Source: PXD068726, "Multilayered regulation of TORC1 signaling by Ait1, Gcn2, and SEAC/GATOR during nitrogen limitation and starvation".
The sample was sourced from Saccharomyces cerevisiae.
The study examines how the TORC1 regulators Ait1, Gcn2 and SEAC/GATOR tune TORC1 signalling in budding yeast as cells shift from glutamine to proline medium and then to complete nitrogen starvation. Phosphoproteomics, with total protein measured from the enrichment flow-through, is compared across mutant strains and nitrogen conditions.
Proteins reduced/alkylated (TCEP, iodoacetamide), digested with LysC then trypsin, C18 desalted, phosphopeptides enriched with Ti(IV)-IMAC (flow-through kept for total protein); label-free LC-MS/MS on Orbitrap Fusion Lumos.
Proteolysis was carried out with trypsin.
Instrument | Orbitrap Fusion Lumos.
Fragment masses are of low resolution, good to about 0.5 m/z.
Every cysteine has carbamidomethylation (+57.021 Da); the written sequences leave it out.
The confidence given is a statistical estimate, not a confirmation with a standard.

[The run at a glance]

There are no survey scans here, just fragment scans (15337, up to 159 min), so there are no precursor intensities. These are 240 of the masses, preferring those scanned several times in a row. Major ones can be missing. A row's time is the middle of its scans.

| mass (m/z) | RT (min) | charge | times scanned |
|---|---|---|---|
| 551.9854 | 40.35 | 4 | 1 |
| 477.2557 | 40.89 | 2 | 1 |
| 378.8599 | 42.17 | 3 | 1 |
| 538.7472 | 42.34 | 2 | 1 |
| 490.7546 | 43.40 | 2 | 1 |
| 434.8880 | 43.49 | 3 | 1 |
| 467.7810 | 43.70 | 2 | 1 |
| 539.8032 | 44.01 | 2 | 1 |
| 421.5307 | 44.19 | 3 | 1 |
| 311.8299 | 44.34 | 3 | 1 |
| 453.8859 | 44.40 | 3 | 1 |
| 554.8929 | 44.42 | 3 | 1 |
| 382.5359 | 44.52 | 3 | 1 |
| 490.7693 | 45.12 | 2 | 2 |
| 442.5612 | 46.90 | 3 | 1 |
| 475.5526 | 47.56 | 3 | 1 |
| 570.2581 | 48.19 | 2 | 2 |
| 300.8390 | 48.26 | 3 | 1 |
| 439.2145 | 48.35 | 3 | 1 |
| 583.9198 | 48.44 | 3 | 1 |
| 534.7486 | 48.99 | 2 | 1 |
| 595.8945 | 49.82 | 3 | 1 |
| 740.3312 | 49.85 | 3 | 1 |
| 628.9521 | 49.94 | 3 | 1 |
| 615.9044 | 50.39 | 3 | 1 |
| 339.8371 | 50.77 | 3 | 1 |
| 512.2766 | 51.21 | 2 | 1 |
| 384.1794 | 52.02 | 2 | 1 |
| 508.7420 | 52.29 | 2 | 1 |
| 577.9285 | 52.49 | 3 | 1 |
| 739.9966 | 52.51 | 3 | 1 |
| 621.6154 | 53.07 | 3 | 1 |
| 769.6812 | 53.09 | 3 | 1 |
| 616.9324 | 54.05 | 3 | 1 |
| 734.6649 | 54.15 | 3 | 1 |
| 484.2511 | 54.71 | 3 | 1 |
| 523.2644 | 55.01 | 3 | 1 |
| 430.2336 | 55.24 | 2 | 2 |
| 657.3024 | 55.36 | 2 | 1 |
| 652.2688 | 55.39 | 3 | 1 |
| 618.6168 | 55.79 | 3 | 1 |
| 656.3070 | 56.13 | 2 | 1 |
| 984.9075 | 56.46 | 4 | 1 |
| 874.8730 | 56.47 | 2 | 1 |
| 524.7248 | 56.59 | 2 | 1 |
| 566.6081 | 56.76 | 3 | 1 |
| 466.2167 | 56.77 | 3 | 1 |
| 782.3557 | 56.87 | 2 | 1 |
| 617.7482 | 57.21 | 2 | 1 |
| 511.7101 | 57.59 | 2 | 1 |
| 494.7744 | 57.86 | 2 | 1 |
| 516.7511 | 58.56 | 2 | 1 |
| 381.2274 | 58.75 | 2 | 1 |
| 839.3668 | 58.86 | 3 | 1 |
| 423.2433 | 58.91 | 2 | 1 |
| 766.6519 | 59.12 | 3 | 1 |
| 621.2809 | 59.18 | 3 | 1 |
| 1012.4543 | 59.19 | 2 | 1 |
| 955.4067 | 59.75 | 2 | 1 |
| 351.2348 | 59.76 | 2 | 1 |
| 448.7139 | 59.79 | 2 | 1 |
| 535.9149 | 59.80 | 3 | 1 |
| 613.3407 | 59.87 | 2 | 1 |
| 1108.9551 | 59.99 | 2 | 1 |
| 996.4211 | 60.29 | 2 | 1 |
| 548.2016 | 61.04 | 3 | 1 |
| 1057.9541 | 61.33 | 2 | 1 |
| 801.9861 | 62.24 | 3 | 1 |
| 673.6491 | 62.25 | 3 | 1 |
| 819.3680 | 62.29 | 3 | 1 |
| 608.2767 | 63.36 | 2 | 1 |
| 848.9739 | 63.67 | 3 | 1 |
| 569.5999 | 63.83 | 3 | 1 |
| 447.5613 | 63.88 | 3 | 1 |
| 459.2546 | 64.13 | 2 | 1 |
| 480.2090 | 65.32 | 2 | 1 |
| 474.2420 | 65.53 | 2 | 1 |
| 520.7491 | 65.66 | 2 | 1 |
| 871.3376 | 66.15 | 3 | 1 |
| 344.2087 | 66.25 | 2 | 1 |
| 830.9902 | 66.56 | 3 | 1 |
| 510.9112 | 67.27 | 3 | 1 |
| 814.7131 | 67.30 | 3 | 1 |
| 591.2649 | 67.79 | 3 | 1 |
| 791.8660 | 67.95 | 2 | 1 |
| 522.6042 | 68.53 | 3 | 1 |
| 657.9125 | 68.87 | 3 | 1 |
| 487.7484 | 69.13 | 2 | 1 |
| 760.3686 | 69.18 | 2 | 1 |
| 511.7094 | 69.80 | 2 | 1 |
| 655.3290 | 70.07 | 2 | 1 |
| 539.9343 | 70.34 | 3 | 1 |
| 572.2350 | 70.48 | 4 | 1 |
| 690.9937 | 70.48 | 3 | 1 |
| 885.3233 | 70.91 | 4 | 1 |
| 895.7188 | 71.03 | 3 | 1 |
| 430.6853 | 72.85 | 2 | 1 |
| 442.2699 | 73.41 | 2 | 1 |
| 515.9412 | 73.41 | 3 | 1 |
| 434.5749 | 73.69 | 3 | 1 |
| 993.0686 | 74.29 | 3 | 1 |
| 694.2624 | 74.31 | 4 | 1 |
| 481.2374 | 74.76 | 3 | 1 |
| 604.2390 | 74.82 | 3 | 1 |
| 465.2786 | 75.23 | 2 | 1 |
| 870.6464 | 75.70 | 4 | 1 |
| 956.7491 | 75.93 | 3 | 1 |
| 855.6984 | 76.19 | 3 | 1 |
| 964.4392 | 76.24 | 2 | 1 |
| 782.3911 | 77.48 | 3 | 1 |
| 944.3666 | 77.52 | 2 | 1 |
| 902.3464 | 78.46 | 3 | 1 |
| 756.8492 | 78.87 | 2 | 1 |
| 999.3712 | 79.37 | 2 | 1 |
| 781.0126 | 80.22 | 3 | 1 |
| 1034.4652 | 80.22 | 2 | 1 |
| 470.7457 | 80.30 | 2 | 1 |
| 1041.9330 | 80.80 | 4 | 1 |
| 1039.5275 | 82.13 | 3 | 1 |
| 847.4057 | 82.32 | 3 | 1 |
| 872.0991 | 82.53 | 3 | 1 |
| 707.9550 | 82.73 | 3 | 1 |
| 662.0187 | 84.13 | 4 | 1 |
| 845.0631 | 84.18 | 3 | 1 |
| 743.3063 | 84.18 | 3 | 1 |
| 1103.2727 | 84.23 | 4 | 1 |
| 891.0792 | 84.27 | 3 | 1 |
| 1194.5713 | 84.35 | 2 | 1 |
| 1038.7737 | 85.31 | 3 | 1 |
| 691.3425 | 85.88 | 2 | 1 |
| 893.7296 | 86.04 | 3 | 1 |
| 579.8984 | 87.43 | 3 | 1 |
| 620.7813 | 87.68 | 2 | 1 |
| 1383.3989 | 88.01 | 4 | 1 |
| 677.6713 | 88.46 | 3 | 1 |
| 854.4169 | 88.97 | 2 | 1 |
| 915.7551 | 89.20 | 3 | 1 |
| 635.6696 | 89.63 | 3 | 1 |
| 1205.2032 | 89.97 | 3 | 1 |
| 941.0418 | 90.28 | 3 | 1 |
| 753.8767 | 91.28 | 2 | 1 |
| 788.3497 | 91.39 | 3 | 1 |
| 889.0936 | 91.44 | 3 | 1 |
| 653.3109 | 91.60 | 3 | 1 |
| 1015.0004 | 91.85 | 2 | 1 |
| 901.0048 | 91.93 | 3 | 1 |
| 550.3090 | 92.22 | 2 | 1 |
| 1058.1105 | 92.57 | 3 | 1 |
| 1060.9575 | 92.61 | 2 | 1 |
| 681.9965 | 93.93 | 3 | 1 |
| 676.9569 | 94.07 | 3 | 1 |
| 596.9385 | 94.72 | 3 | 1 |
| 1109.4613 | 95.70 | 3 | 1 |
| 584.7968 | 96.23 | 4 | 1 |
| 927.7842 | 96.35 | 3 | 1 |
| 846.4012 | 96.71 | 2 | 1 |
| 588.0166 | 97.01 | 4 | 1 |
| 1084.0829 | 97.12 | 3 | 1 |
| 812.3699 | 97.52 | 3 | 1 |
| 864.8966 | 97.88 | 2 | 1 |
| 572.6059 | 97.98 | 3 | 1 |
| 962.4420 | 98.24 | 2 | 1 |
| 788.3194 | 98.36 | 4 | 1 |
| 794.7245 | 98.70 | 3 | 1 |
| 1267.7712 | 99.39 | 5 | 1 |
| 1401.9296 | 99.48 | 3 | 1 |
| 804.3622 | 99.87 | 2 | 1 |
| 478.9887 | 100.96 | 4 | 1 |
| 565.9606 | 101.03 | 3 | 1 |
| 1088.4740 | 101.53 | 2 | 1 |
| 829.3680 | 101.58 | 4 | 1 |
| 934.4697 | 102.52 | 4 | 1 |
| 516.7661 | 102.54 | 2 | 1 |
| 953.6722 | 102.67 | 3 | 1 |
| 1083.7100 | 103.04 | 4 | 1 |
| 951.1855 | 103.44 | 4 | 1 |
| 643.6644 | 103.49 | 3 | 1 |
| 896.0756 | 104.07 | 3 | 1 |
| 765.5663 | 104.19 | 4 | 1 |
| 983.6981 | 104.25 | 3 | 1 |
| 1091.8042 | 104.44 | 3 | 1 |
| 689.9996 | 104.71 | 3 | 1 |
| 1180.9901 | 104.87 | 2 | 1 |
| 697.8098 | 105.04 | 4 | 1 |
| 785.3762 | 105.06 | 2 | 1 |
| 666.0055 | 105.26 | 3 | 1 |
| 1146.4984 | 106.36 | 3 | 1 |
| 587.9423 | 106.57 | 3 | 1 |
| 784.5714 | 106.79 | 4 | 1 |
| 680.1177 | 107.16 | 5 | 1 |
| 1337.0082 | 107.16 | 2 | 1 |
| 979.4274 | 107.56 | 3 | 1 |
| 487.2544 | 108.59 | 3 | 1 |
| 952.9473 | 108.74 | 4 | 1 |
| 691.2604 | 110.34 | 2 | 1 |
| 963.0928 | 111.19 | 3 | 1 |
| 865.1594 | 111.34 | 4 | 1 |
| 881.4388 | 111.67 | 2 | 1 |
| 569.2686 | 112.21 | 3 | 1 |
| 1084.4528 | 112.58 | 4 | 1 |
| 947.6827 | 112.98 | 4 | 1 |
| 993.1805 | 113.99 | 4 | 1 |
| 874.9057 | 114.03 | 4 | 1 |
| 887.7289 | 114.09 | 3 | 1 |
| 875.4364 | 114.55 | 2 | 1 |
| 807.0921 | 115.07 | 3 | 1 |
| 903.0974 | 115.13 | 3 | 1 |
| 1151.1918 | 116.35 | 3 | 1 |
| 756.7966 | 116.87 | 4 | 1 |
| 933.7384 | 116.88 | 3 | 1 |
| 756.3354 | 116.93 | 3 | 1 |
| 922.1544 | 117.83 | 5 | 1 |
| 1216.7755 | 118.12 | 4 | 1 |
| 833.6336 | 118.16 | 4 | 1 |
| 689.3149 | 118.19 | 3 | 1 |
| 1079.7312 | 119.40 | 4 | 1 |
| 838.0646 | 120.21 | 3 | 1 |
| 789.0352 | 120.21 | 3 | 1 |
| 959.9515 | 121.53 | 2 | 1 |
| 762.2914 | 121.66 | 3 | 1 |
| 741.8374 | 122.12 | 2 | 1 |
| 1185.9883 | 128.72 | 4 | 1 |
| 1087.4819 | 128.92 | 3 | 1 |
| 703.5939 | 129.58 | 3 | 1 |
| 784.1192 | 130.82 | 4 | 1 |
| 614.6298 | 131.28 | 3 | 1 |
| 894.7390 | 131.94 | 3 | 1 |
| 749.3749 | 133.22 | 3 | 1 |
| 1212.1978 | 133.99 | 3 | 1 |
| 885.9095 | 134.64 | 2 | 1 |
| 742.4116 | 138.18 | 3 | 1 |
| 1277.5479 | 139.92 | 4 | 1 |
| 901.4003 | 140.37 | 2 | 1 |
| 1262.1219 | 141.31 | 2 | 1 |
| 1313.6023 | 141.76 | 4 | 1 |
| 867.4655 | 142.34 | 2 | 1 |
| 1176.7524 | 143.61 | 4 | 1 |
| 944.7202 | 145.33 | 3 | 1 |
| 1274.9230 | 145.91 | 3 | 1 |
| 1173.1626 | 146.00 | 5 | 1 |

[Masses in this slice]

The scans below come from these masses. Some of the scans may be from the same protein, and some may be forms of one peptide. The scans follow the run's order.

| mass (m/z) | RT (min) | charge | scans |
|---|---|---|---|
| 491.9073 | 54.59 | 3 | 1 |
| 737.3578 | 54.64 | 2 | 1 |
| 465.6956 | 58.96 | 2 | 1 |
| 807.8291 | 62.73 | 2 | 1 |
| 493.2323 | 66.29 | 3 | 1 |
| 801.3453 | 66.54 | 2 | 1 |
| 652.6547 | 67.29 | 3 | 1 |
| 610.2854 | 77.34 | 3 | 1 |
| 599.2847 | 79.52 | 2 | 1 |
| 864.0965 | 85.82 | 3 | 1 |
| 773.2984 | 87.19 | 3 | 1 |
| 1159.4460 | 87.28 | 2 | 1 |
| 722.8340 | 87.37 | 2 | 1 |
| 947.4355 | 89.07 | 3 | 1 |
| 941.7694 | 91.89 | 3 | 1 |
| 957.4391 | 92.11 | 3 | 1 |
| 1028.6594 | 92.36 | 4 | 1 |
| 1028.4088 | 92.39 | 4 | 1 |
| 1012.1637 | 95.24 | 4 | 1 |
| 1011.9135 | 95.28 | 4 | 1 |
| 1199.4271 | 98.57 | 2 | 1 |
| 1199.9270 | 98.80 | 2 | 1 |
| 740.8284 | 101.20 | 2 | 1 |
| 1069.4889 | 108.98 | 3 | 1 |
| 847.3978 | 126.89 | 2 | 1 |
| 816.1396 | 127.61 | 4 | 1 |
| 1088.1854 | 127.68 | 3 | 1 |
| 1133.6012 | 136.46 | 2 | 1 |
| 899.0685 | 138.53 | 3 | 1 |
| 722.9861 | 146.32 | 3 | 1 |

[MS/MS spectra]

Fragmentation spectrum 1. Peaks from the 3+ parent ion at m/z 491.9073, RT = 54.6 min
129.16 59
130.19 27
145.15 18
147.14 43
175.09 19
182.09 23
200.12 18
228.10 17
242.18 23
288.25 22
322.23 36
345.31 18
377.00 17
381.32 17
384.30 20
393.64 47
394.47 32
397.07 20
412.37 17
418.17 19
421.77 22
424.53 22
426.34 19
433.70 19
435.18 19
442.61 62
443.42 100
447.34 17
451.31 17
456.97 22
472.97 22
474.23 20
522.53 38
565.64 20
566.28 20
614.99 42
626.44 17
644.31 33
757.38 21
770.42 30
Rank 1: SGTSSSVSLRS(ph)PTK
Reliability: 0.70
Also possible: SGTSSSVS(ph)LRSPTK (0.10); another sequence or form (0.20)
The site of the modification is ambiguous.
Fragment annotation (best match):
ion	m/z
y1+	147.14
y3+	345.31
y10+++	381.32
y11++	614.99
b2+	145.15
y1-H2O+	129.16
y10-H3PO4++	522.53
b3-H2O+	228.10
b10-H2O++	472.97
y7++ or y8-H3PO4++	435.18
b11++ or y11-H3PO4++	565.64

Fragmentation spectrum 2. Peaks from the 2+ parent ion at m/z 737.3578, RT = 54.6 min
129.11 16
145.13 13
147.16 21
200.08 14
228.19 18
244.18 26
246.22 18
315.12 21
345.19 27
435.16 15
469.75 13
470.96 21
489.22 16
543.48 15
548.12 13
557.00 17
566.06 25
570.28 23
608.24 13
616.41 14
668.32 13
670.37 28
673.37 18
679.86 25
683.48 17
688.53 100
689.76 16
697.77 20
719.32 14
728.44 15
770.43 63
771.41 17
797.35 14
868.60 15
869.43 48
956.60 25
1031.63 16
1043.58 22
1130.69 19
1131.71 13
Rank 1: SGTSSSVSLRS(ph)PTK
Reliability: 0.95
Fragment annotation:
ion	m/z
y1+	147.16
y3+	345.19
y5+	668.32
y7+	868.60
b2+	145.13
b3+	246.22
y1-H2O+	129.11
y5-H3PO4+	570.28
y6-H3PO4+	683.48
y7-H3PO4+	770.43
y8-H3PO4+	869.43
y9-H3PO4+	956.60
y10-H3PO4+	1043.58
y11-H3PO4+	1130.69
y11-H3PO4++	566.06
y12-H3PO4++	616.41
b3-H2O+	228.19
b4-H2O+	315.12
b6-H2O+	489.22
b11-H3PO4+	1031.63
prec-H3PO4++	688.53
prec-H2O++	728.44
y7-H3PO4+ 13C	771.41
y11-H3PO4+ 13C	1131.71

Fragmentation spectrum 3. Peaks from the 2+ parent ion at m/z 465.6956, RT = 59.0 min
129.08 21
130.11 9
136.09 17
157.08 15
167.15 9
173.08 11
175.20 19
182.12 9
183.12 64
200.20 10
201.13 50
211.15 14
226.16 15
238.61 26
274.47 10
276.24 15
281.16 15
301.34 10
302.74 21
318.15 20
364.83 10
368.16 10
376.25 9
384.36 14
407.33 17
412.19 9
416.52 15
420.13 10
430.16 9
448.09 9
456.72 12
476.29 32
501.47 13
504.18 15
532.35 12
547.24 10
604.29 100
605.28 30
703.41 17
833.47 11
Rank 1: EVGAS(ph)MTR
Reliability: 0.99
Fragment annotation:
ion	m/z
y1+	175.20
y2+	276.24
y3+	407.33
y1-H2O+	157.08
y4-H3PO4+	476.29
y5-H3PO4+	547.24
y6-H3PO4+	604.29
y7-H3PO4+	703.41
b2-H2O+	211.15
a2+	201.13
prec-H2O++	456.72
y6-H3PO4+ 13C	605.28

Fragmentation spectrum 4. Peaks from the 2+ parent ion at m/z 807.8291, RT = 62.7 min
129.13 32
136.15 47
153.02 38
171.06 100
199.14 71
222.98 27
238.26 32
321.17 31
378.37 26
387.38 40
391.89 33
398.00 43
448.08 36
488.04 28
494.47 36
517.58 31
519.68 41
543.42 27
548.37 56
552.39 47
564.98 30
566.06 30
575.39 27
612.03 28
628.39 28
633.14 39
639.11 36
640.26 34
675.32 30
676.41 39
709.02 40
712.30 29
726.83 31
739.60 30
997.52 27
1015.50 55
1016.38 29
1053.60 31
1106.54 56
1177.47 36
Rank 1: TPTTTSS(ph)FCSSGSSK
Reliability: 0.30
Also possible: TPTTTS(ph)SFCSSGSSK (0.25); TPT(ph)TTSSFCSSGSSK (0.10); TPTT(ph)TSSFCSSGSSK (0.10); another sequence or form (0.25)
The site of the modification is ambiguous.
Fragment annotation (best match):
ion	m/z
y3+	321.17
y4+	378.37
y6+	552.39
y7+	712.30
y13++	709.02
b2+	199.14
y1-H2O+	129.13
y10-H3PO4+	1015.50
a2+	171.06
y10-H3PO4+ 13C	1016.38

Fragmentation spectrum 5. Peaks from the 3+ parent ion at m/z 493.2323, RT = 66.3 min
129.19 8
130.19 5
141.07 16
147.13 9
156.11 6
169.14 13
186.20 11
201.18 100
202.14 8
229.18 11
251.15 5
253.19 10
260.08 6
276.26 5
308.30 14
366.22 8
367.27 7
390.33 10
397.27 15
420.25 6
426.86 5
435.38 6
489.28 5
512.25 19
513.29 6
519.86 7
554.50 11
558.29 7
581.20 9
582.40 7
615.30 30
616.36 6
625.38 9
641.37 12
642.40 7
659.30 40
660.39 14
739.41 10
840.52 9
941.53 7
Rank 1: ANSS(ph)PTTNIDHLK
Reliability: 0.85
Also possible: ANS(ph)SPTTNIDHLK (0.15)
The site of the modification is ambiguous.
Fragment annotation (best match):
ion	m/z
y1+	147.13
y3+	397.27
y4+	512.25
y5+	625.38
y6+	739.41
y7+	840.52
y8+	941.53
y9++	519.86
b2+	186.20
y1-H2O+	129.19
y10-H3PO4++	554.50
b2-NH3+	169.14
b7-H3PO4+	641.37
y4+ 13C	513.29

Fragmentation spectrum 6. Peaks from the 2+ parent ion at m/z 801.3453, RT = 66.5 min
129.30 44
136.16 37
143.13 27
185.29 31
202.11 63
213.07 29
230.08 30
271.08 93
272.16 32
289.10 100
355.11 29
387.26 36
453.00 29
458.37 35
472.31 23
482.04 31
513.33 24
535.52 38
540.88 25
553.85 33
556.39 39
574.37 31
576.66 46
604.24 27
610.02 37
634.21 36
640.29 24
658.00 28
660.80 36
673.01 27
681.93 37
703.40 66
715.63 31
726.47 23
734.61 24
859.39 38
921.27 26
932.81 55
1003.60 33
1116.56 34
Rank 1: VADSKGGEDGSLVSS(ph)N
Reliability: 0.70
Also possible: VADSKGGEDGSLVS(ph)SN (0.20)
The site of the modification is ambiguous.
Fragment annotation (best match):
ion	m/z
y3+	387.26
b9+	859.39
b12+	1116.56
y2-H3PO4+	202.11
y3-H3PO4+	289.10
y13-H3PO4++	610.02
b4-H2O+	355.11
a2+	143.13
b8-H2O+ or y7-NH3+	726.47
b11+ or y11-H3PO4+	1003.60

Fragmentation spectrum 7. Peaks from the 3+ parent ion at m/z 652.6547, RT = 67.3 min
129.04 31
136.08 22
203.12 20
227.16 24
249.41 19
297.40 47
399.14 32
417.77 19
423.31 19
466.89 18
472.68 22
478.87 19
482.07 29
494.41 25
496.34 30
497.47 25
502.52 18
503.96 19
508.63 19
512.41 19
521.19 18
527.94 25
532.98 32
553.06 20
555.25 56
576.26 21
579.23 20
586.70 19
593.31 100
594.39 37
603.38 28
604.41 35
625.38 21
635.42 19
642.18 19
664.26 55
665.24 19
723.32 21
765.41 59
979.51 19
Rank 1: T(ph)ESVKPEPEITAPPHSR via the M+1 peak
Reliability: 0.80
Also possible: TES(ph)VKPEPEITAPPHSR via the M+1 peak (0.15)
The site of the modification is ambiguous.
Fragment annotation (best match):
ion	m/z
y3+	399.14
y4+	496.34
y5+	593.31
y5++	297.40
y6+	664.26
y7+	765.41
y10++	553.06
b5+	625.38
y5-NH3+	576.26
b9-H3PO4+	979.51
b15-H3PO4+++	532.98
y5+ 13C	594.39
y6+ 13C	665.24

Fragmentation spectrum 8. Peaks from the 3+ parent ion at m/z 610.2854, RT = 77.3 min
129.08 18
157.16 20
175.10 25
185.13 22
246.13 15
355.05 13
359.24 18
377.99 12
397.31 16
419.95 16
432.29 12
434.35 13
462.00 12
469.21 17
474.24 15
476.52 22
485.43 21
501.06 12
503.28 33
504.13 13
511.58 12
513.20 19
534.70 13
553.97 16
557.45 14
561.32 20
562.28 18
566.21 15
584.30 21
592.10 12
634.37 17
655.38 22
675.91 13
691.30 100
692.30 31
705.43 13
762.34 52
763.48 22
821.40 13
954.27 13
Rank 1: SPTKSS(ph)ATNLAGMAEGAR
Reliability: 0.30
Also possible: SPTKS(ph)SATNLAGMAEGAR (0.25); SPTKSSAT(ph)NLAGMAEGAR (0.15); S(ph)PTKSSATNLAGMAEGAR (0.15); another sequence or form (0.15)
The site of the modification is ambiguous.
Fragment annotation (best match):
ion	m/z
y1+	175.10
y2+	246.13
y4+	432.29
y5+	503.28
y6+	634.37
y7+	691.30
y8+	762.34
b2+	185.13
b9+	954.27
b10++	534.70
b10-H3PO4++	485.43
a2+ or y1-H2O+	157.16
y5+ 13C	504.13
y7+ 13C	692.30
y8+ 13C	763.48

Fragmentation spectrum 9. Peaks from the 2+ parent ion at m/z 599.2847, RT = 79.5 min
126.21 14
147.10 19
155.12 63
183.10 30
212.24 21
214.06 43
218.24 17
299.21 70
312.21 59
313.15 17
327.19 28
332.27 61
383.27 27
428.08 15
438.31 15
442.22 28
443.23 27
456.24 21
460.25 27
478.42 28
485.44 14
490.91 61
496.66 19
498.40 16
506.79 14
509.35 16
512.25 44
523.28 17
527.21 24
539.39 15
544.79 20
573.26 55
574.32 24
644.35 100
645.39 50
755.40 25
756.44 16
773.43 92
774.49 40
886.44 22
Rank 1: SGS(ph)LEALQNAK
Reliability: 0.80
Also possible: S(ph)GSLEALQNAK (0.15)
The site of the modification is ambiguous.
Fragment annotation (best match):
ion	m/z
y1+	147.10
y2+	218.24
y3+	332.27
y4+	460.25
y5+	573.26
y6+	644.35
y7+	773.43
y8+	886.44
b3+	312.21
y4-H2O+	442.22
y7-H2O+	755.40
y9-H3PO4++	478.42
y10-H3PO4++	506.79
b3-H3PO4+	214.06
b4-H3PO4+	327.19
b5-H3PO4+	456.24
b6-H3PO4+ or y9++	527.21
y5+ 13C	574.32
y6+ 13C	645.39
y7+ 13C	774.49

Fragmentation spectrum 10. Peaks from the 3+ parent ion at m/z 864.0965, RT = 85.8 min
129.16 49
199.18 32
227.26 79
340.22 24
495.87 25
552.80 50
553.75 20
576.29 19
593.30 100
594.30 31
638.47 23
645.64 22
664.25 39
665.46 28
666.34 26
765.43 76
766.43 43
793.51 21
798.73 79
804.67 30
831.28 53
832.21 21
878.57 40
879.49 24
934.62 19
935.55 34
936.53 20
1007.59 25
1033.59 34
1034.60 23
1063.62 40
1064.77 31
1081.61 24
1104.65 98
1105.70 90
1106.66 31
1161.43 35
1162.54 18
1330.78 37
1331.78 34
Rank 1: LALTRT(ph)ES(ph)VKPEPEITAPPHSR via the M+1 peak
Reliability: 0.55
Also possible: LALT(ph)RTES(ph)VKPEPEITAPPHSR via the M+1 peak (0.35); LALT(ph)RT(ph)ESVKPEPEITAPPHSR via the M+1 peak (0.05)
The site of the modification is ambiguous.
Fragment annotation (best match):
ion	m/z
y5+	593.30
y6+	664.25
y7+	765.43
y8+	878.57
y9+	1007.59
y10+	1104.65
y10++	552.80
y12+	1330.78
y5-NH3+	576.29
y21-H3PO4+++	793.51
b6-H3PO4+	638.47
b8-H3PO4+	934.62
b9-H3PO4+	1033.59
prec-H3PO4+++	831.28
y5+ 13C	594.30
y7+ 13C	766.43
y8+ 13C	879.49
b9-H3PO4+ 13C	1034.60
y12+ 13C	1331.78

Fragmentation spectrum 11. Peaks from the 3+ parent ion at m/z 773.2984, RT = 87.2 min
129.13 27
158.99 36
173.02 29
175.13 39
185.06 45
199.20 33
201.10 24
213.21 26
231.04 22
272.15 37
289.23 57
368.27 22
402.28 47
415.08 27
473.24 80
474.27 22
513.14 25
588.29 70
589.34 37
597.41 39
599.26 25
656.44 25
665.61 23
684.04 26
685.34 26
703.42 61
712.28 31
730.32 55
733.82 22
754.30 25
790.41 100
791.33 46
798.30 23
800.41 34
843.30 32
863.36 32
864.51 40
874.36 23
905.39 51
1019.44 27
Rank 1: LSDDDS(ph)DIENDNDSDDAINR
Reliability: 0.85
Also possible: LS(ph)DDDSDIENDNDSDDAINR (0.10)
The site of the modification is ambiguous.
Fragment annotation (best match):
ion	m/z
y1+	175.13
y2+	289.23
y3+	402.28
y4+	473.24
y5+	588.29
y6+	703.42
y7+	790.41
y8+	905.39
y9+	1019.44
b2+	201.10
y2-NH3+	272.15
y6-H2O+	685.34
b7-H3PO4+	730.32
b8-H3PO4+	843.30
b16-H3PO4++	874.36
y4+ 13C	474.27
y7+ 13C	791.33

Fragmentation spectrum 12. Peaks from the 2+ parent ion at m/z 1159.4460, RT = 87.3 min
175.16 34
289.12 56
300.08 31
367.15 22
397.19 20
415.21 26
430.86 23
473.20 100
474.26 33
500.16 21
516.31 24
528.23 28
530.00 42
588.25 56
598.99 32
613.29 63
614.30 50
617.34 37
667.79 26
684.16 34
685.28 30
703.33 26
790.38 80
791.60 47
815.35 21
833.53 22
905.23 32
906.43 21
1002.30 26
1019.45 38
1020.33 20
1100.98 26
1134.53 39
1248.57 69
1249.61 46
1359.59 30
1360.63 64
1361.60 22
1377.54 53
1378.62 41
The same neutral mass as scan 11, in a different charge state and at about the same time. A modification may sit on another residue here, which would move the fragments between the two sites. Shared peaks include that scan's y1+, y2+, y4+, y5+, y6+, y7+, y8+ and y9+.
Rank 1: LS(ph)DDDSDIENDNDSDDAINR
Reliability: 0.65
Also possible: LSDDDS(ph)DIENDNDSDDAINR (0.30)
The site of the modification is ambiguous.
Fragment annotation (best match):
ion	m/z
y1+	175.16
y2+	289.12
y4+	473.20
y5+	588.25
y6+	703.33
y7+	790.38
y8+	905.23
y9+	1019.45
y10+	1134.53
y11+	1248.57
y12+	1377.54
y9-NH3+	1002.30
b5-H3PO4+	528.23
y4+ 13C	474.26
y8+ 13C	906.43
y9+ 13C	1020.33
y11+ 13C	1249.61
y12+ 13C	1378.62

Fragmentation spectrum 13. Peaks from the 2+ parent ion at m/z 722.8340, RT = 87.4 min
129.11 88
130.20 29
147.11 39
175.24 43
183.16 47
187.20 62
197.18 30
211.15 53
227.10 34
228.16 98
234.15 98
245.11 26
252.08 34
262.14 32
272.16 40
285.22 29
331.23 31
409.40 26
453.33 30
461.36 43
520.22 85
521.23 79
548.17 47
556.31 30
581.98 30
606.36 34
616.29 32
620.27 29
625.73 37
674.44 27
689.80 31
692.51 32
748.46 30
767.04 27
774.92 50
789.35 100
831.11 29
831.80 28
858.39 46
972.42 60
Rank 1: LNFNS(ph)PGSSGGISK
Reliability: 0.99
Fragment annotation:
ion	m/z
y1+	147.11
y2+	234.15
y5+	461.36
y6+	548.17
y8+	692.51
y9+	789.35
b2+	228.16
y1-H2O+	129.11
y10-H3PO4+	858.39
y11-H3PO4+	972.42
b2-NH3+	211.15

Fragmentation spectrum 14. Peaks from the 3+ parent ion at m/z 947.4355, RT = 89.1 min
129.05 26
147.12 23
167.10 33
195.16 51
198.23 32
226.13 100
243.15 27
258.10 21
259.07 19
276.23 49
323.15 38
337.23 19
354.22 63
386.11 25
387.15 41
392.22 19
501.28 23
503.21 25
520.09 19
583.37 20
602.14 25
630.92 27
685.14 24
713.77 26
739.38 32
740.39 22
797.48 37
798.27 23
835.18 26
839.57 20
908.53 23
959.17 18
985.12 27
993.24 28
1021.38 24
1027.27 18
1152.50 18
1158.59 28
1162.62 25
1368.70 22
Rank 1: QM(ox)QPQQPS(ph)PQPQPIHSVDLSDEEK via the M+1 peak
Reliability: 0.90
Fragment annotation:
ion	m/z
y1+	147.12
y2+	276.23
y4+	520.09
y7+	835.18
y10+	1158.59
y12+	1368.70
y12++	685.14
y14++	797.48
b4+	501.28
y1-H2O+	129.05
y4-NH3+	503.21
b3-H2O+	386.11
b6-H2O+	739.38
b2-H2O+ or y2-H2O+	258.10
b3-NH3+ or y3-H2O+	387.15
y18-H3PO4++ or y17++	993.24
b8+ or y9+	1021.38

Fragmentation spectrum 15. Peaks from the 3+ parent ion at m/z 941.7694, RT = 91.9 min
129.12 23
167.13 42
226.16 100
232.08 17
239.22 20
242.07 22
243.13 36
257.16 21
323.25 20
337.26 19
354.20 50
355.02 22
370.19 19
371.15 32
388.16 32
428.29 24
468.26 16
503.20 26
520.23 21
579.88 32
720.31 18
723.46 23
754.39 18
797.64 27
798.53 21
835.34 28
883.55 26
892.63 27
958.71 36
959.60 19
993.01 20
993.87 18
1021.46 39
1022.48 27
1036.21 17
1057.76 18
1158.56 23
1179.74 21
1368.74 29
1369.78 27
Rank 1: QMQPQQPS(ph)PQPQPIHSVDLSDEEK
Reliability: 0.90
Fragment annotation:
ion	m/z
y4+	520.23
y6+	720.31
y7+	835.34
y9+	1021.46
y10+	1158.56
y10++	579.88
y12+	1368.74
y14++	797.64
b3+	388.16
y1-H2O+	129.12
y18-H3PO4++	993.01
b2-H2O+	242.07
b3-H2O+	370.19
a2+	232.08
b2-NH3+ or b4++	243.13
b3-NH3+ or b6++	371.15
y4-NH3+ or b8++	503.20
y9+ 13C	1022.48
y12+ 13C	1369.78

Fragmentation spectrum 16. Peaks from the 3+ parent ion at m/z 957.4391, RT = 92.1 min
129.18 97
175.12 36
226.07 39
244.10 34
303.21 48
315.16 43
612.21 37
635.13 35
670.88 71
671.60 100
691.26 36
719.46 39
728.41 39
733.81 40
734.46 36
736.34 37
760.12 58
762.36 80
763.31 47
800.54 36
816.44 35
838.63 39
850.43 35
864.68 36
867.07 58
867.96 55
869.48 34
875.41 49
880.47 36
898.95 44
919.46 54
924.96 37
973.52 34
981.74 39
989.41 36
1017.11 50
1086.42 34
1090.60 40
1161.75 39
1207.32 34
Rank 1: unidentified

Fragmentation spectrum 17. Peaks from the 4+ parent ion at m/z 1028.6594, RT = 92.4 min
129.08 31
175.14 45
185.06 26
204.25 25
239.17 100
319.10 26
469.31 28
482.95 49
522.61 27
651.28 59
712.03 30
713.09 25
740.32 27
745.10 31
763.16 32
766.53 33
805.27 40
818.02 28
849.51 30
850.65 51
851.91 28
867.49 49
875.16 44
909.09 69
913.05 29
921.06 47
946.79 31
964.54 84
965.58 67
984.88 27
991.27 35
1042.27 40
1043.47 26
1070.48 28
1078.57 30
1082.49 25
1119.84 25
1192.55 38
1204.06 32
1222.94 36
Rank 1: THNDEDNENT(ph)ANDKGSDKDNNS(ph)VEDNNPTDFLTDR via the M+1 peak
Reliability: 0.30
Also possible: THNDEDNENTANDKGS(ph)DKDNNS(ph)VEDNNPTDFLTDR via the M+1 peak (0.30); THNDEDNENT(ph)ANDKGS(ph)DKDNNSVEDNNPTDFLTDR via the M+1 peak (0.15); another sequence or form (0.25)
The site of the modification is ambiguous.
Fragment annotation (best match):
ion	m/z
y1+	175.14
y5+	651.28
y6+	766.53
y7+	867.49
y8+	964.54
y8++	482.95
y9+	1078.57
y10+	1192.55
y14++	851.91
y15++	909.09
b2+	239.17
b8-H2O++	469.31
b18-H3PO4++	984.88
b19-H3PO4++	1042.27

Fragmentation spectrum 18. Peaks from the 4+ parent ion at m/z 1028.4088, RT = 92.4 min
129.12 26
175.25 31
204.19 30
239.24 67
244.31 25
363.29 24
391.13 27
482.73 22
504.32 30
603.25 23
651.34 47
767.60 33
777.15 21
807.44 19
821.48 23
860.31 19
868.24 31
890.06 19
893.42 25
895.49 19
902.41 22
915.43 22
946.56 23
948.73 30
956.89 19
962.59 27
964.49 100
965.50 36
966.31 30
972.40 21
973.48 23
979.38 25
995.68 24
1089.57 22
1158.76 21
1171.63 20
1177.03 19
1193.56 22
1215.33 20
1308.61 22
Rank 1: THNDEDNENTANDKGS(ph)DKDNNS(ph)VEDNNPTDFLTDR
Reliability: 0.30
Also possible: THNDEDNENT(ph)ANDKGSDKDNNS(ph)VEDNNPTDFLTDR (0.25); THNDEDNENT(ph)ANDKGS(ph)DKDNNSVEDNNPTDFLTDR (0.20); T(ph)HNDEDNENT(ph)ANDKGSDKDNNSVEDNNPTDFLTDR (0.05); another sequence or form (0.20)
The site of the modification is ambiguous.
Fragment annotation (best match):
ion	m/z
y1+	175.25
y3+	391.13
y4+	504.32
y5+	651.34
y8+	964.49
y8++	482.73
y31+++	1215.33
b2+	239.24
y8-H2O+	946.56
b26-H3PO4+++	979.38
y8+ 13C	965.50

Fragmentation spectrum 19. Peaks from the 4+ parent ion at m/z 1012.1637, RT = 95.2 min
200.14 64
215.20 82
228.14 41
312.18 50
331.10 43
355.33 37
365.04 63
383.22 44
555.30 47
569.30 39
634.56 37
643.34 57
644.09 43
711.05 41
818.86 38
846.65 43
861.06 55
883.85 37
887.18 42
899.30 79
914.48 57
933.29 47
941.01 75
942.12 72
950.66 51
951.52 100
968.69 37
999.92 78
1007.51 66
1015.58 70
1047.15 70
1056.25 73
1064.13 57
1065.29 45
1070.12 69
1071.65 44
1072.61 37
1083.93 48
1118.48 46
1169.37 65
Rank 1: ELSANDGCLNTDSDTNININDDDHYS(ph)GDDNDGHLTK via the M+1 peak
Reliability: 0.20
Also possible: ELSANDGCLNTDSDTNININDDDHY(ph)SGDDNDGHLTK via the M+1 peak (0.15); ELS(ph)ANDGCLNTDSDTNININDDDHYSGDDNDGHLTK via the M+1 peak (0.10); ELSANDGCLNTDS(ph)DTNININDDDHYSGDDNDGHLTK via the M+1 peak (0.05); another sequence or form (0.50)
The site of the modification is ambiguous.
Fragment annotation (best match):
ion	m/z
y5+	555.30
y8+	899.30
y10+	1071.65
y18++	1056.25
y20++	1169.37
a2+	215.20
prec-H2O++++	1007.51
y10+ 13C	1072.61

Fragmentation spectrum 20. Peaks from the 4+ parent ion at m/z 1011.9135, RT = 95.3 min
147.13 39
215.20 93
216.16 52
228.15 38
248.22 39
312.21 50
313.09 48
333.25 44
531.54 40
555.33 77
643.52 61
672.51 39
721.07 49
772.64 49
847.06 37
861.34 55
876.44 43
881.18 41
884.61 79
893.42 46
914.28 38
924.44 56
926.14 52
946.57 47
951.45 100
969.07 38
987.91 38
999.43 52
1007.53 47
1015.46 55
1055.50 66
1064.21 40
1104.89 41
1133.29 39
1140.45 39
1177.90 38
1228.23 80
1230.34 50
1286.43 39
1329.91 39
Rank 1: ELSANDGCLNTDSDTNININDDDHYS(ph)GDDNDGHLTK
Reliability: 0.80
Also possible: ELSANDGCLNTDSDTNININDDDHY(ph)SGDDNDGHLTK (0.10); another sequence or form (0.10)
The site of the modification is ambiguous.
Fragment annotation (best match):
ion	m/z
y1+	147.13
y2+	248.22
y5+	555.33
y17++	999.43
y11-H3PO4+	1140.45
b19-H2O++	1015.46
a2+	215.20
prec-H3PO4++++	987.91
prec-H2O++++	1007.53

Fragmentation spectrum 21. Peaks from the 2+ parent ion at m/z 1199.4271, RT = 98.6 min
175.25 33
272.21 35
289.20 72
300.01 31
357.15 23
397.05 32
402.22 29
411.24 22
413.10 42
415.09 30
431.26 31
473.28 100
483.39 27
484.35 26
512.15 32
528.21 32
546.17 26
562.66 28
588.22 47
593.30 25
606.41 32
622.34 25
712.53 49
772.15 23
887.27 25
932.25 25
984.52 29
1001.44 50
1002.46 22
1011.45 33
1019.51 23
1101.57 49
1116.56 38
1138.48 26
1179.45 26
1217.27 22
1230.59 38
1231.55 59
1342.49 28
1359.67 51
Compared with scan 11, the neutral mass is about 79.97 Da heavier. Shared peaks include that scan's y1+, y2+, y3+, y4+ and y5+.
Rank 1: LSDDDS(ph)DIENDNDS(ph)DDAINR
Reliability: 0.98
Fragment annotation:
ion	m/z
y1+	175.25
y2+	289.20
y3+	402.22
y4+	473.28
y5+	588.22
y16++	984.52
b4+	431.26
b5+	546.17
y7-H3PO4+	772.15
y8-H3PO4+	887.27
y9-H3PO4+	1001.44
y10-H3PO4+	1116.56
y11-H3PO4+	1230.59
y12-H3PO4+	1359.67
b4-H2O+	413.10
b5-H2O+	528.21
y9-H3PO4+ 13C	1002.46

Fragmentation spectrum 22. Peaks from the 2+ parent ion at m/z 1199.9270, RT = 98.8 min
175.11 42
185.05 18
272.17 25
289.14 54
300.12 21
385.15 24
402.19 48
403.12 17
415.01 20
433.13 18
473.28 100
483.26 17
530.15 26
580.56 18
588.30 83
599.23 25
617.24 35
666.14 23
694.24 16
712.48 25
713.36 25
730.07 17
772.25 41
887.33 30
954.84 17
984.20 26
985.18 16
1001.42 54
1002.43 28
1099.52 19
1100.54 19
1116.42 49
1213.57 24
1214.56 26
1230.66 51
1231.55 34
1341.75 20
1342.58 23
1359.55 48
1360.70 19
Rank 1: LSDDDS(ph)DIENDNDS(ph)DDAINR via the M+1 peak
Reliability: 0.95
Fragment annotation:
ion	m/z
y1+	175.11
y2+	289.14
y3+	402.19
y4+	473.28
y5+	588.30
y10+	1214.56
y16++	984.20
y2-NH3+	272.17
y3-NH3+	385.15
y7-H3PO4+	772.25
y8-H3PO4+	887.33
y9-H3PO4+	1001.42
y10-H3PO4+	1116.42
y12-H3PO4+	1359.55
y9+ or y18++	1099.52
y9-H3PO4+ 13C	1002.43
y12-H3PO4+ 13C	1360.70

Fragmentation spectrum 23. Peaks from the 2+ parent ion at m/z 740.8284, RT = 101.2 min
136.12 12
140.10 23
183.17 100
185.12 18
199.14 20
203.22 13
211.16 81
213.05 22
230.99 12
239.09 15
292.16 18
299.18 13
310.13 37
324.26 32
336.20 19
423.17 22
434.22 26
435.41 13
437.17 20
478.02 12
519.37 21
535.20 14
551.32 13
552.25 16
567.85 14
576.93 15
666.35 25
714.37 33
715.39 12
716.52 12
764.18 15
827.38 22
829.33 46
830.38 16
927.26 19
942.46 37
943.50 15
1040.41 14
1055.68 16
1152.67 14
Rank 1: ETPLLYNDTHT(ph)P
Reliability: 0.95
Fragment annotation:
ion	m/z
y3+	434.22
y4+	535.20
y6+	764.18
y7+	927.26
y8+	1040.41
b2+	230.99
y2-H3PO4+	199.14
y3-H3PO4+	336.20
y4-H3PO4+	437.17
y5-H3PO4+	552.25
y6-H3PO4+	666.35
y7-H3PO4+	829.33
y8-H3PO4+	942.46
y10-H3PO4+	1152.67
b2-H2O+	213.05
b3-H2O+	310.13
b4-H2O+	423.17
a2+	203.22
imm Y	136.12
y7-H3PO4+ 13C	830.38
y8-H3PO4+ 13C	943.50

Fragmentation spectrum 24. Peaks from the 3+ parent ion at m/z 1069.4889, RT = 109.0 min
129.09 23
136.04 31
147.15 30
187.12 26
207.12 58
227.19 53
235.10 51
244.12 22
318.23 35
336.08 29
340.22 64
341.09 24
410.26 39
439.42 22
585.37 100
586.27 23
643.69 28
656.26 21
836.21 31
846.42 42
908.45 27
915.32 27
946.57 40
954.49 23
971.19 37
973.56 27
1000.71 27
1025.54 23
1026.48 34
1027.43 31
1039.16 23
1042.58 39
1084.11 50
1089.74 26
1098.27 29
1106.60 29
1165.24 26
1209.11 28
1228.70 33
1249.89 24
Rank 1: unidentified

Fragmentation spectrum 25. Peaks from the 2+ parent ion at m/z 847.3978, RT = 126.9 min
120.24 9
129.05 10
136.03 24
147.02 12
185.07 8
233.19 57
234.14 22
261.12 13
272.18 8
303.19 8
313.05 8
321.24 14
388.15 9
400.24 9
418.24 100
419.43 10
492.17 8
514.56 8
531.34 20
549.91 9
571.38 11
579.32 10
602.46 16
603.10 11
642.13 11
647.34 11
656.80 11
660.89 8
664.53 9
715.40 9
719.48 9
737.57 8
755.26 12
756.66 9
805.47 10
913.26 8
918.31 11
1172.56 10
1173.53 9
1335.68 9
Rank 1: FLYGSDS(ph)ELALPSSK
Reliability: 0.70
Also possible: FLYGS(ph)DSELALPSSK (0.30)
The site of the modification is ambiguous.
Fragment annotation (best match):
ion	m/z
y1+	147.02
y2+	234.14
y3+	321.24
y4+	418.24
y5+	531.34
y6+	602.46
y7+	715.40
b2+	261.12
y1-H2O+	129.05
y3-H2O+	303.19
y4-H2O+	400.24
y10-H3PO4++	514.56
y12-H3PO4+	1172.56
y13-H3PO4+	1335.68
a2+	233.19
imm Y	136.03
y4+ 13C	419.43
y12-H3PO4+ 13C	1173.53

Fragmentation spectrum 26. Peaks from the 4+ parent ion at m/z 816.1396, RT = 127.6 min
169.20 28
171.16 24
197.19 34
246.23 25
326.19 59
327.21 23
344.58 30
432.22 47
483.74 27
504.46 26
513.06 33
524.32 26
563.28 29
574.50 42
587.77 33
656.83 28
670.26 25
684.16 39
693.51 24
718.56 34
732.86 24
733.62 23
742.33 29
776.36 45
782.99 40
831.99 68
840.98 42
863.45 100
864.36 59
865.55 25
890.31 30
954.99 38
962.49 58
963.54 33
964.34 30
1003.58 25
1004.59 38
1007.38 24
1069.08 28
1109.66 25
Rank 1: HS(ph)QSRAFLSEDGSPTPVEFFVSSDAASVVK
Reliability: 0.40
Also possible: HSQS(ph)RAFLSEDGSPTPVEFFVSSDAASVVK (0.30); HSQSRAFLS(ph)EDGSPTPVEFFVSSDAASVVK (0.10); HSQSRAFLSEDGS(ph)PTPVEFFVSSDAASVVK (0.10); another sequence or form (0.10)
The site of the modification is ambiguous.
Fragment annotation (best match):
ion	m/z
y2+	246.23
y4+	432.22
y6+	574.50
y8+	776.36
y9+	863.45
y10+	962.49
y11+	1109.66
y13++	693.51
b8+	1007.38
b8++	504.46
b11++	670.26
b15++	840.98
b18++	1003.58
b19+++	718.56
b10-H3PO4++	563.28
b15-H2O++	831.99
y17++ or b17-H3PO4++	890.31
y9+ 13C	864.36
y10+ 13C	963.54

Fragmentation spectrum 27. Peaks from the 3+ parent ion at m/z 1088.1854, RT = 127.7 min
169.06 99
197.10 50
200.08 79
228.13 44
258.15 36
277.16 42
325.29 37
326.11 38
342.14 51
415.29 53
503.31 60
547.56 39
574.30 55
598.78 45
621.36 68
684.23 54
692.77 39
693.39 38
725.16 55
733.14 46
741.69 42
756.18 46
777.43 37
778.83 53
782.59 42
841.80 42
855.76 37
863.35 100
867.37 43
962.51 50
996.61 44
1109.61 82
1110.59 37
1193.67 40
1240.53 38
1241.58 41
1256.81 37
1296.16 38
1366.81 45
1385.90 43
Rank 1: HSQSRAFLSEDGS(ph)PTPVEFFVSSDAASVVK via the M+1 peak
Reliability: 0.35
Also possible: HSQSRAFLS(ph)EDGSPTPVEFFVSSDAASVVK via the M+1 peak (0.15); HS(ph)QSRAFLSEDGSPTPVEFFVSSDAASVVK via the M+1 peak (0.15); HSQS(ph)RAFLSEDGSPTPVEFFVSSDAASVVK via the M+1 peak (0.15); another sequence or form (0.20)
The site of the modification is ambiguous.
Fragment annotation (best match):
ion	m/z
y5+	503.31
y6+	574.30
y9+	863.35
y10+	962.51
y11+	1109.61
y12+	1256.81
y16++	841.80
y2-H2O+	228.13
b11-H2O+	1240.53
b11-NH3+	1241.58
b13-H3PO4++	692.77
b26-H3PO4++	1366.81
a2+	197.10
y11+ 13C	1110.59

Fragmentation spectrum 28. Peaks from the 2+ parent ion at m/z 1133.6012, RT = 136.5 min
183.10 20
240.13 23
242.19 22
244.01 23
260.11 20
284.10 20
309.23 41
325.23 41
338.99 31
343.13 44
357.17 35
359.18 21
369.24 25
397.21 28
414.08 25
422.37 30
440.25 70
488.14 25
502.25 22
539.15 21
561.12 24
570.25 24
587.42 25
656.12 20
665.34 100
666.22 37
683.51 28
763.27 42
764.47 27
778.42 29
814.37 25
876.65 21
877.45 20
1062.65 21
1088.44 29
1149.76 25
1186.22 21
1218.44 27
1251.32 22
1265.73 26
Rank 1: LQTAMSLGTVTTSVLPQT(ph)PLK
Reliability: 0.99
Fragment annotation:
ion	m/z
y2+	260.11
y3+	357.17
y6+	763.27
y9+	1062.65
b3+	343.13
b4+	414.08
y4-H3PO4+	440.25
y6-H3PO4+	665.34
y7-H3PO4+	778.42
y12-H3PO4+	1265.73
b4-NH3+	397.21
b2+ or y2-H2O+	242.19

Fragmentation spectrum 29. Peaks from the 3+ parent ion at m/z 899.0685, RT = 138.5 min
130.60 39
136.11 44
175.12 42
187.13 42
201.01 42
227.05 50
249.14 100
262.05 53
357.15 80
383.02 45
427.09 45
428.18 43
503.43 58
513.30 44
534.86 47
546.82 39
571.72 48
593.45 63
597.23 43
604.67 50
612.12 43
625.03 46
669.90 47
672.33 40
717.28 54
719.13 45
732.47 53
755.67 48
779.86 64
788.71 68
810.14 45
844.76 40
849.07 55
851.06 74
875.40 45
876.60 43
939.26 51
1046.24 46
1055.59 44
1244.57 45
Rank 1: YIFEDNNDELVDS(ph)SDAALTAGIDK
Reliability: 0.35
Also possible: YIFEDNNDELVDSS(ph)DAALTAGIDK (0.35); Y(ph)IFEDNNDELVDSSDAALTAGIDK (0.05); another sequence or form (0.25)
The site of the modification is ambiguous.
Fragment annotation (best match):
ion	m/z
y2+	262.05
y5+	503.43
y6+	604.67
y8+	788.71
y13++	672.33
a2+	249.14
imm Y	136.11

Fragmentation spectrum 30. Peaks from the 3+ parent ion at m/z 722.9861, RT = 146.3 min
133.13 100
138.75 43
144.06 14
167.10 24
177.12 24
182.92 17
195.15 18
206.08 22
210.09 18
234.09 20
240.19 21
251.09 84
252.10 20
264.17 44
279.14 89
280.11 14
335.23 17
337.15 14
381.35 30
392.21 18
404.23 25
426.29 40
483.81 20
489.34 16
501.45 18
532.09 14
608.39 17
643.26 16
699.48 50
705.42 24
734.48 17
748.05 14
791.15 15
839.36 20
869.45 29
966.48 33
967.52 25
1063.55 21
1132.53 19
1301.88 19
Rank 1: MFLIS(ph)PPAS(ph)PPPEFDFSK
Reliability: 0.99
Fragment annotation:
ion	m/z
y2+	234.09
y3+	381.35
y5+	643.26
y7+	869.45
y8+	966.48
y8++	483.81
y9+	1063.55
b2+	279.14
b3+	392.21
y10-H3PO4+	1132.53
y13-H3PO4++	699.48
a2+	251.09
y15-H3PO4++ or b8-H3PO4+	839.36

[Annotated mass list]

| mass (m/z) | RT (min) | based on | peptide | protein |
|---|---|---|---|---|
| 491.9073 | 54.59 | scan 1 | SGTSSSVSLRS(ph)PTK (uncertain) | SAK1, if the peptide is right |
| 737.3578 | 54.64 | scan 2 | SGTSSSVSLRS(ph)PTK | SAK1 |
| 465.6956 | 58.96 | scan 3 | EVGAS(ph)MTR | GFA1 |
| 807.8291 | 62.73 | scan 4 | TPTTTSS(ph)FCSSGSSK (only a guess) | SAK1, if the peptide is right |
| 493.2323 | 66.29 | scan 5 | ANSS(ph)PTTNIDHLK (site uncertain) | VPS27 |
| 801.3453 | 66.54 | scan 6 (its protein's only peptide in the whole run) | VADSKGGEDGSLVSS(ph)N (site uncertain) | NHP10 (rests on one peptide) |
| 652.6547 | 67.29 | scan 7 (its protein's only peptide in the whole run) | T(ph)ESVKPEPEITAPPHSR via the M+1 peak (site uncertain) | QDR2 (rests on one peptide) |
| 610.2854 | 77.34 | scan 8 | SPTKSS(ph)ATNLAGMAEGAR (site uncertain) | SAK1 |
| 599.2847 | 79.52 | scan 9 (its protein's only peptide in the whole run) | SGS(ph)LEALQNAK (site uncertain) | SRF1 (rests on one peptide) |
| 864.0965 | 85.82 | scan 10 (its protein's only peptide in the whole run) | LALTRT(ph)ES(ph)VKPEPEITAPPHSR via the M+1 peak (site uncertain) | QDR2 (rests on one peptide) |
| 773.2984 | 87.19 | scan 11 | LSDDDS(ph)DIENDNDSDDAINR (site uncertain) | PIG2 |
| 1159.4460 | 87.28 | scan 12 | LS(ph)DDDSDIENDNDSDDAINR (site uncertain) | PIG2 |
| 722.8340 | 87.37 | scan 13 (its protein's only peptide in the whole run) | LNFNS(ph)PGSSGGISK | SPT16 (rests on one peptide) |
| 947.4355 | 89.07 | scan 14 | QM(ox)QPQQPS(ph)PQPQPIHSVDLSDEEK via the M+1 peak | VPS27 |
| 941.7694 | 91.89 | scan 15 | QMQPQQPS(ph)PQPQPIHSVDLSDEEK | VPS27 |
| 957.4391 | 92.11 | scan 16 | no label | - |
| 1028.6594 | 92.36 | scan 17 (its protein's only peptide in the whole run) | THNDEDNENT(ph)ANDKGSDKDNNS(ph)VEDNNPTDFLTDR via the M+1 peak (only a guess) | YBL086C, if the peptide is right (rests on one peptide) |
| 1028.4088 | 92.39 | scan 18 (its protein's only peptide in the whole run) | THNDEDNENTANDKGS(ph)DKDNNS(ph)VEDNNPTDFLTDR (only a guess) | YBL086C, if the peptide is right (rests on one peptide) |
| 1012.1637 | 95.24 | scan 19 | ELSANDGCLNTDSDTNININDDDHYS(ph)GDDNDGHLTK via the M+1 peak (only a guess) | SAK1, if the peptide is right |
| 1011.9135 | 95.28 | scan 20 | ELSANDGCLNTDSDTNININDDDHYS(ph)GDDNDGHLTK (site uncertain) | SAK1 |
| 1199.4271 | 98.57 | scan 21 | LSDDDS(ph)DIENDNDS(ph)DDAINR | PIG2 |
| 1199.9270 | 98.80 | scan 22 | LSDDDS(ph)DIENDNDS(ph)DDAINR via the M+1 peak | PIG2 |
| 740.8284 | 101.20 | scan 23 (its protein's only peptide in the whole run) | ETPLLYNDTHT(ph)P | IES5 (rests on one peptide) |
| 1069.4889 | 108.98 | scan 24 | no label | - |
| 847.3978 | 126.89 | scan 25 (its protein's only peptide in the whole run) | FLYGSDS(ph)ELALPSSK (site uncertain) | FIP1 (rests on one peptide) |
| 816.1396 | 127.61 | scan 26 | HS(ph)QSRAFLSEDGSPTPVEFFVSSDAASVVK (site uncertain) | GFA1 |
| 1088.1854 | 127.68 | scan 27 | HSQSRAFLSEDGS(ph)PTPVEFFVSSDAASVVK via the M+1 peak (site uncertain) | GFA1 |
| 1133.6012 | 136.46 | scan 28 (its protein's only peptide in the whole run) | LQTAMSLGTVTTSVLPQT(ph)PLK | MYO2 (rests on one peptide) |
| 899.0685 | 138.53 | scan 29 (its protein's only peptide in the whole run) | YIFEDNNDELVDS(ph)SDAALTAGIDK (only a guess) | ATG31, if the peptide is right (rests on one peptide) |
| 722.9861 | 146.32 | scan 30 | MFLIS(ph)PPAS(ph)PPPEFDFSK | RCN1 |

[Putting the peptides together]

- Scans 2, 8 and 20: 3 peptides of SNF1-activating kinase 1 (SAK1, P38990). These scans cover residues 26-53 and 551-586 of its 1142 residues. Scans 1, 4 and 19 may belong here too.
- Scans 3, 26 and 27: 2 peptides of Glutamine--fructose-6-phosphate aminotransferase [isomerizing] (GFA1, P14742). These scans cover residues 270-299 and 328-335 of its 717 residues.
- Scans 5, 14 and 15: 2 peptides of Vacuolar protein sorting-associated protein 27 (VPS27, P40343). These scans cover residues 332-355 and 492-504 of its 622 residues.
- Scans 7 and 10: 2 peptides of Quinidine resistance protein 2 (QDR2, P40474). These scans cover residues 33-54 of its 542 residues.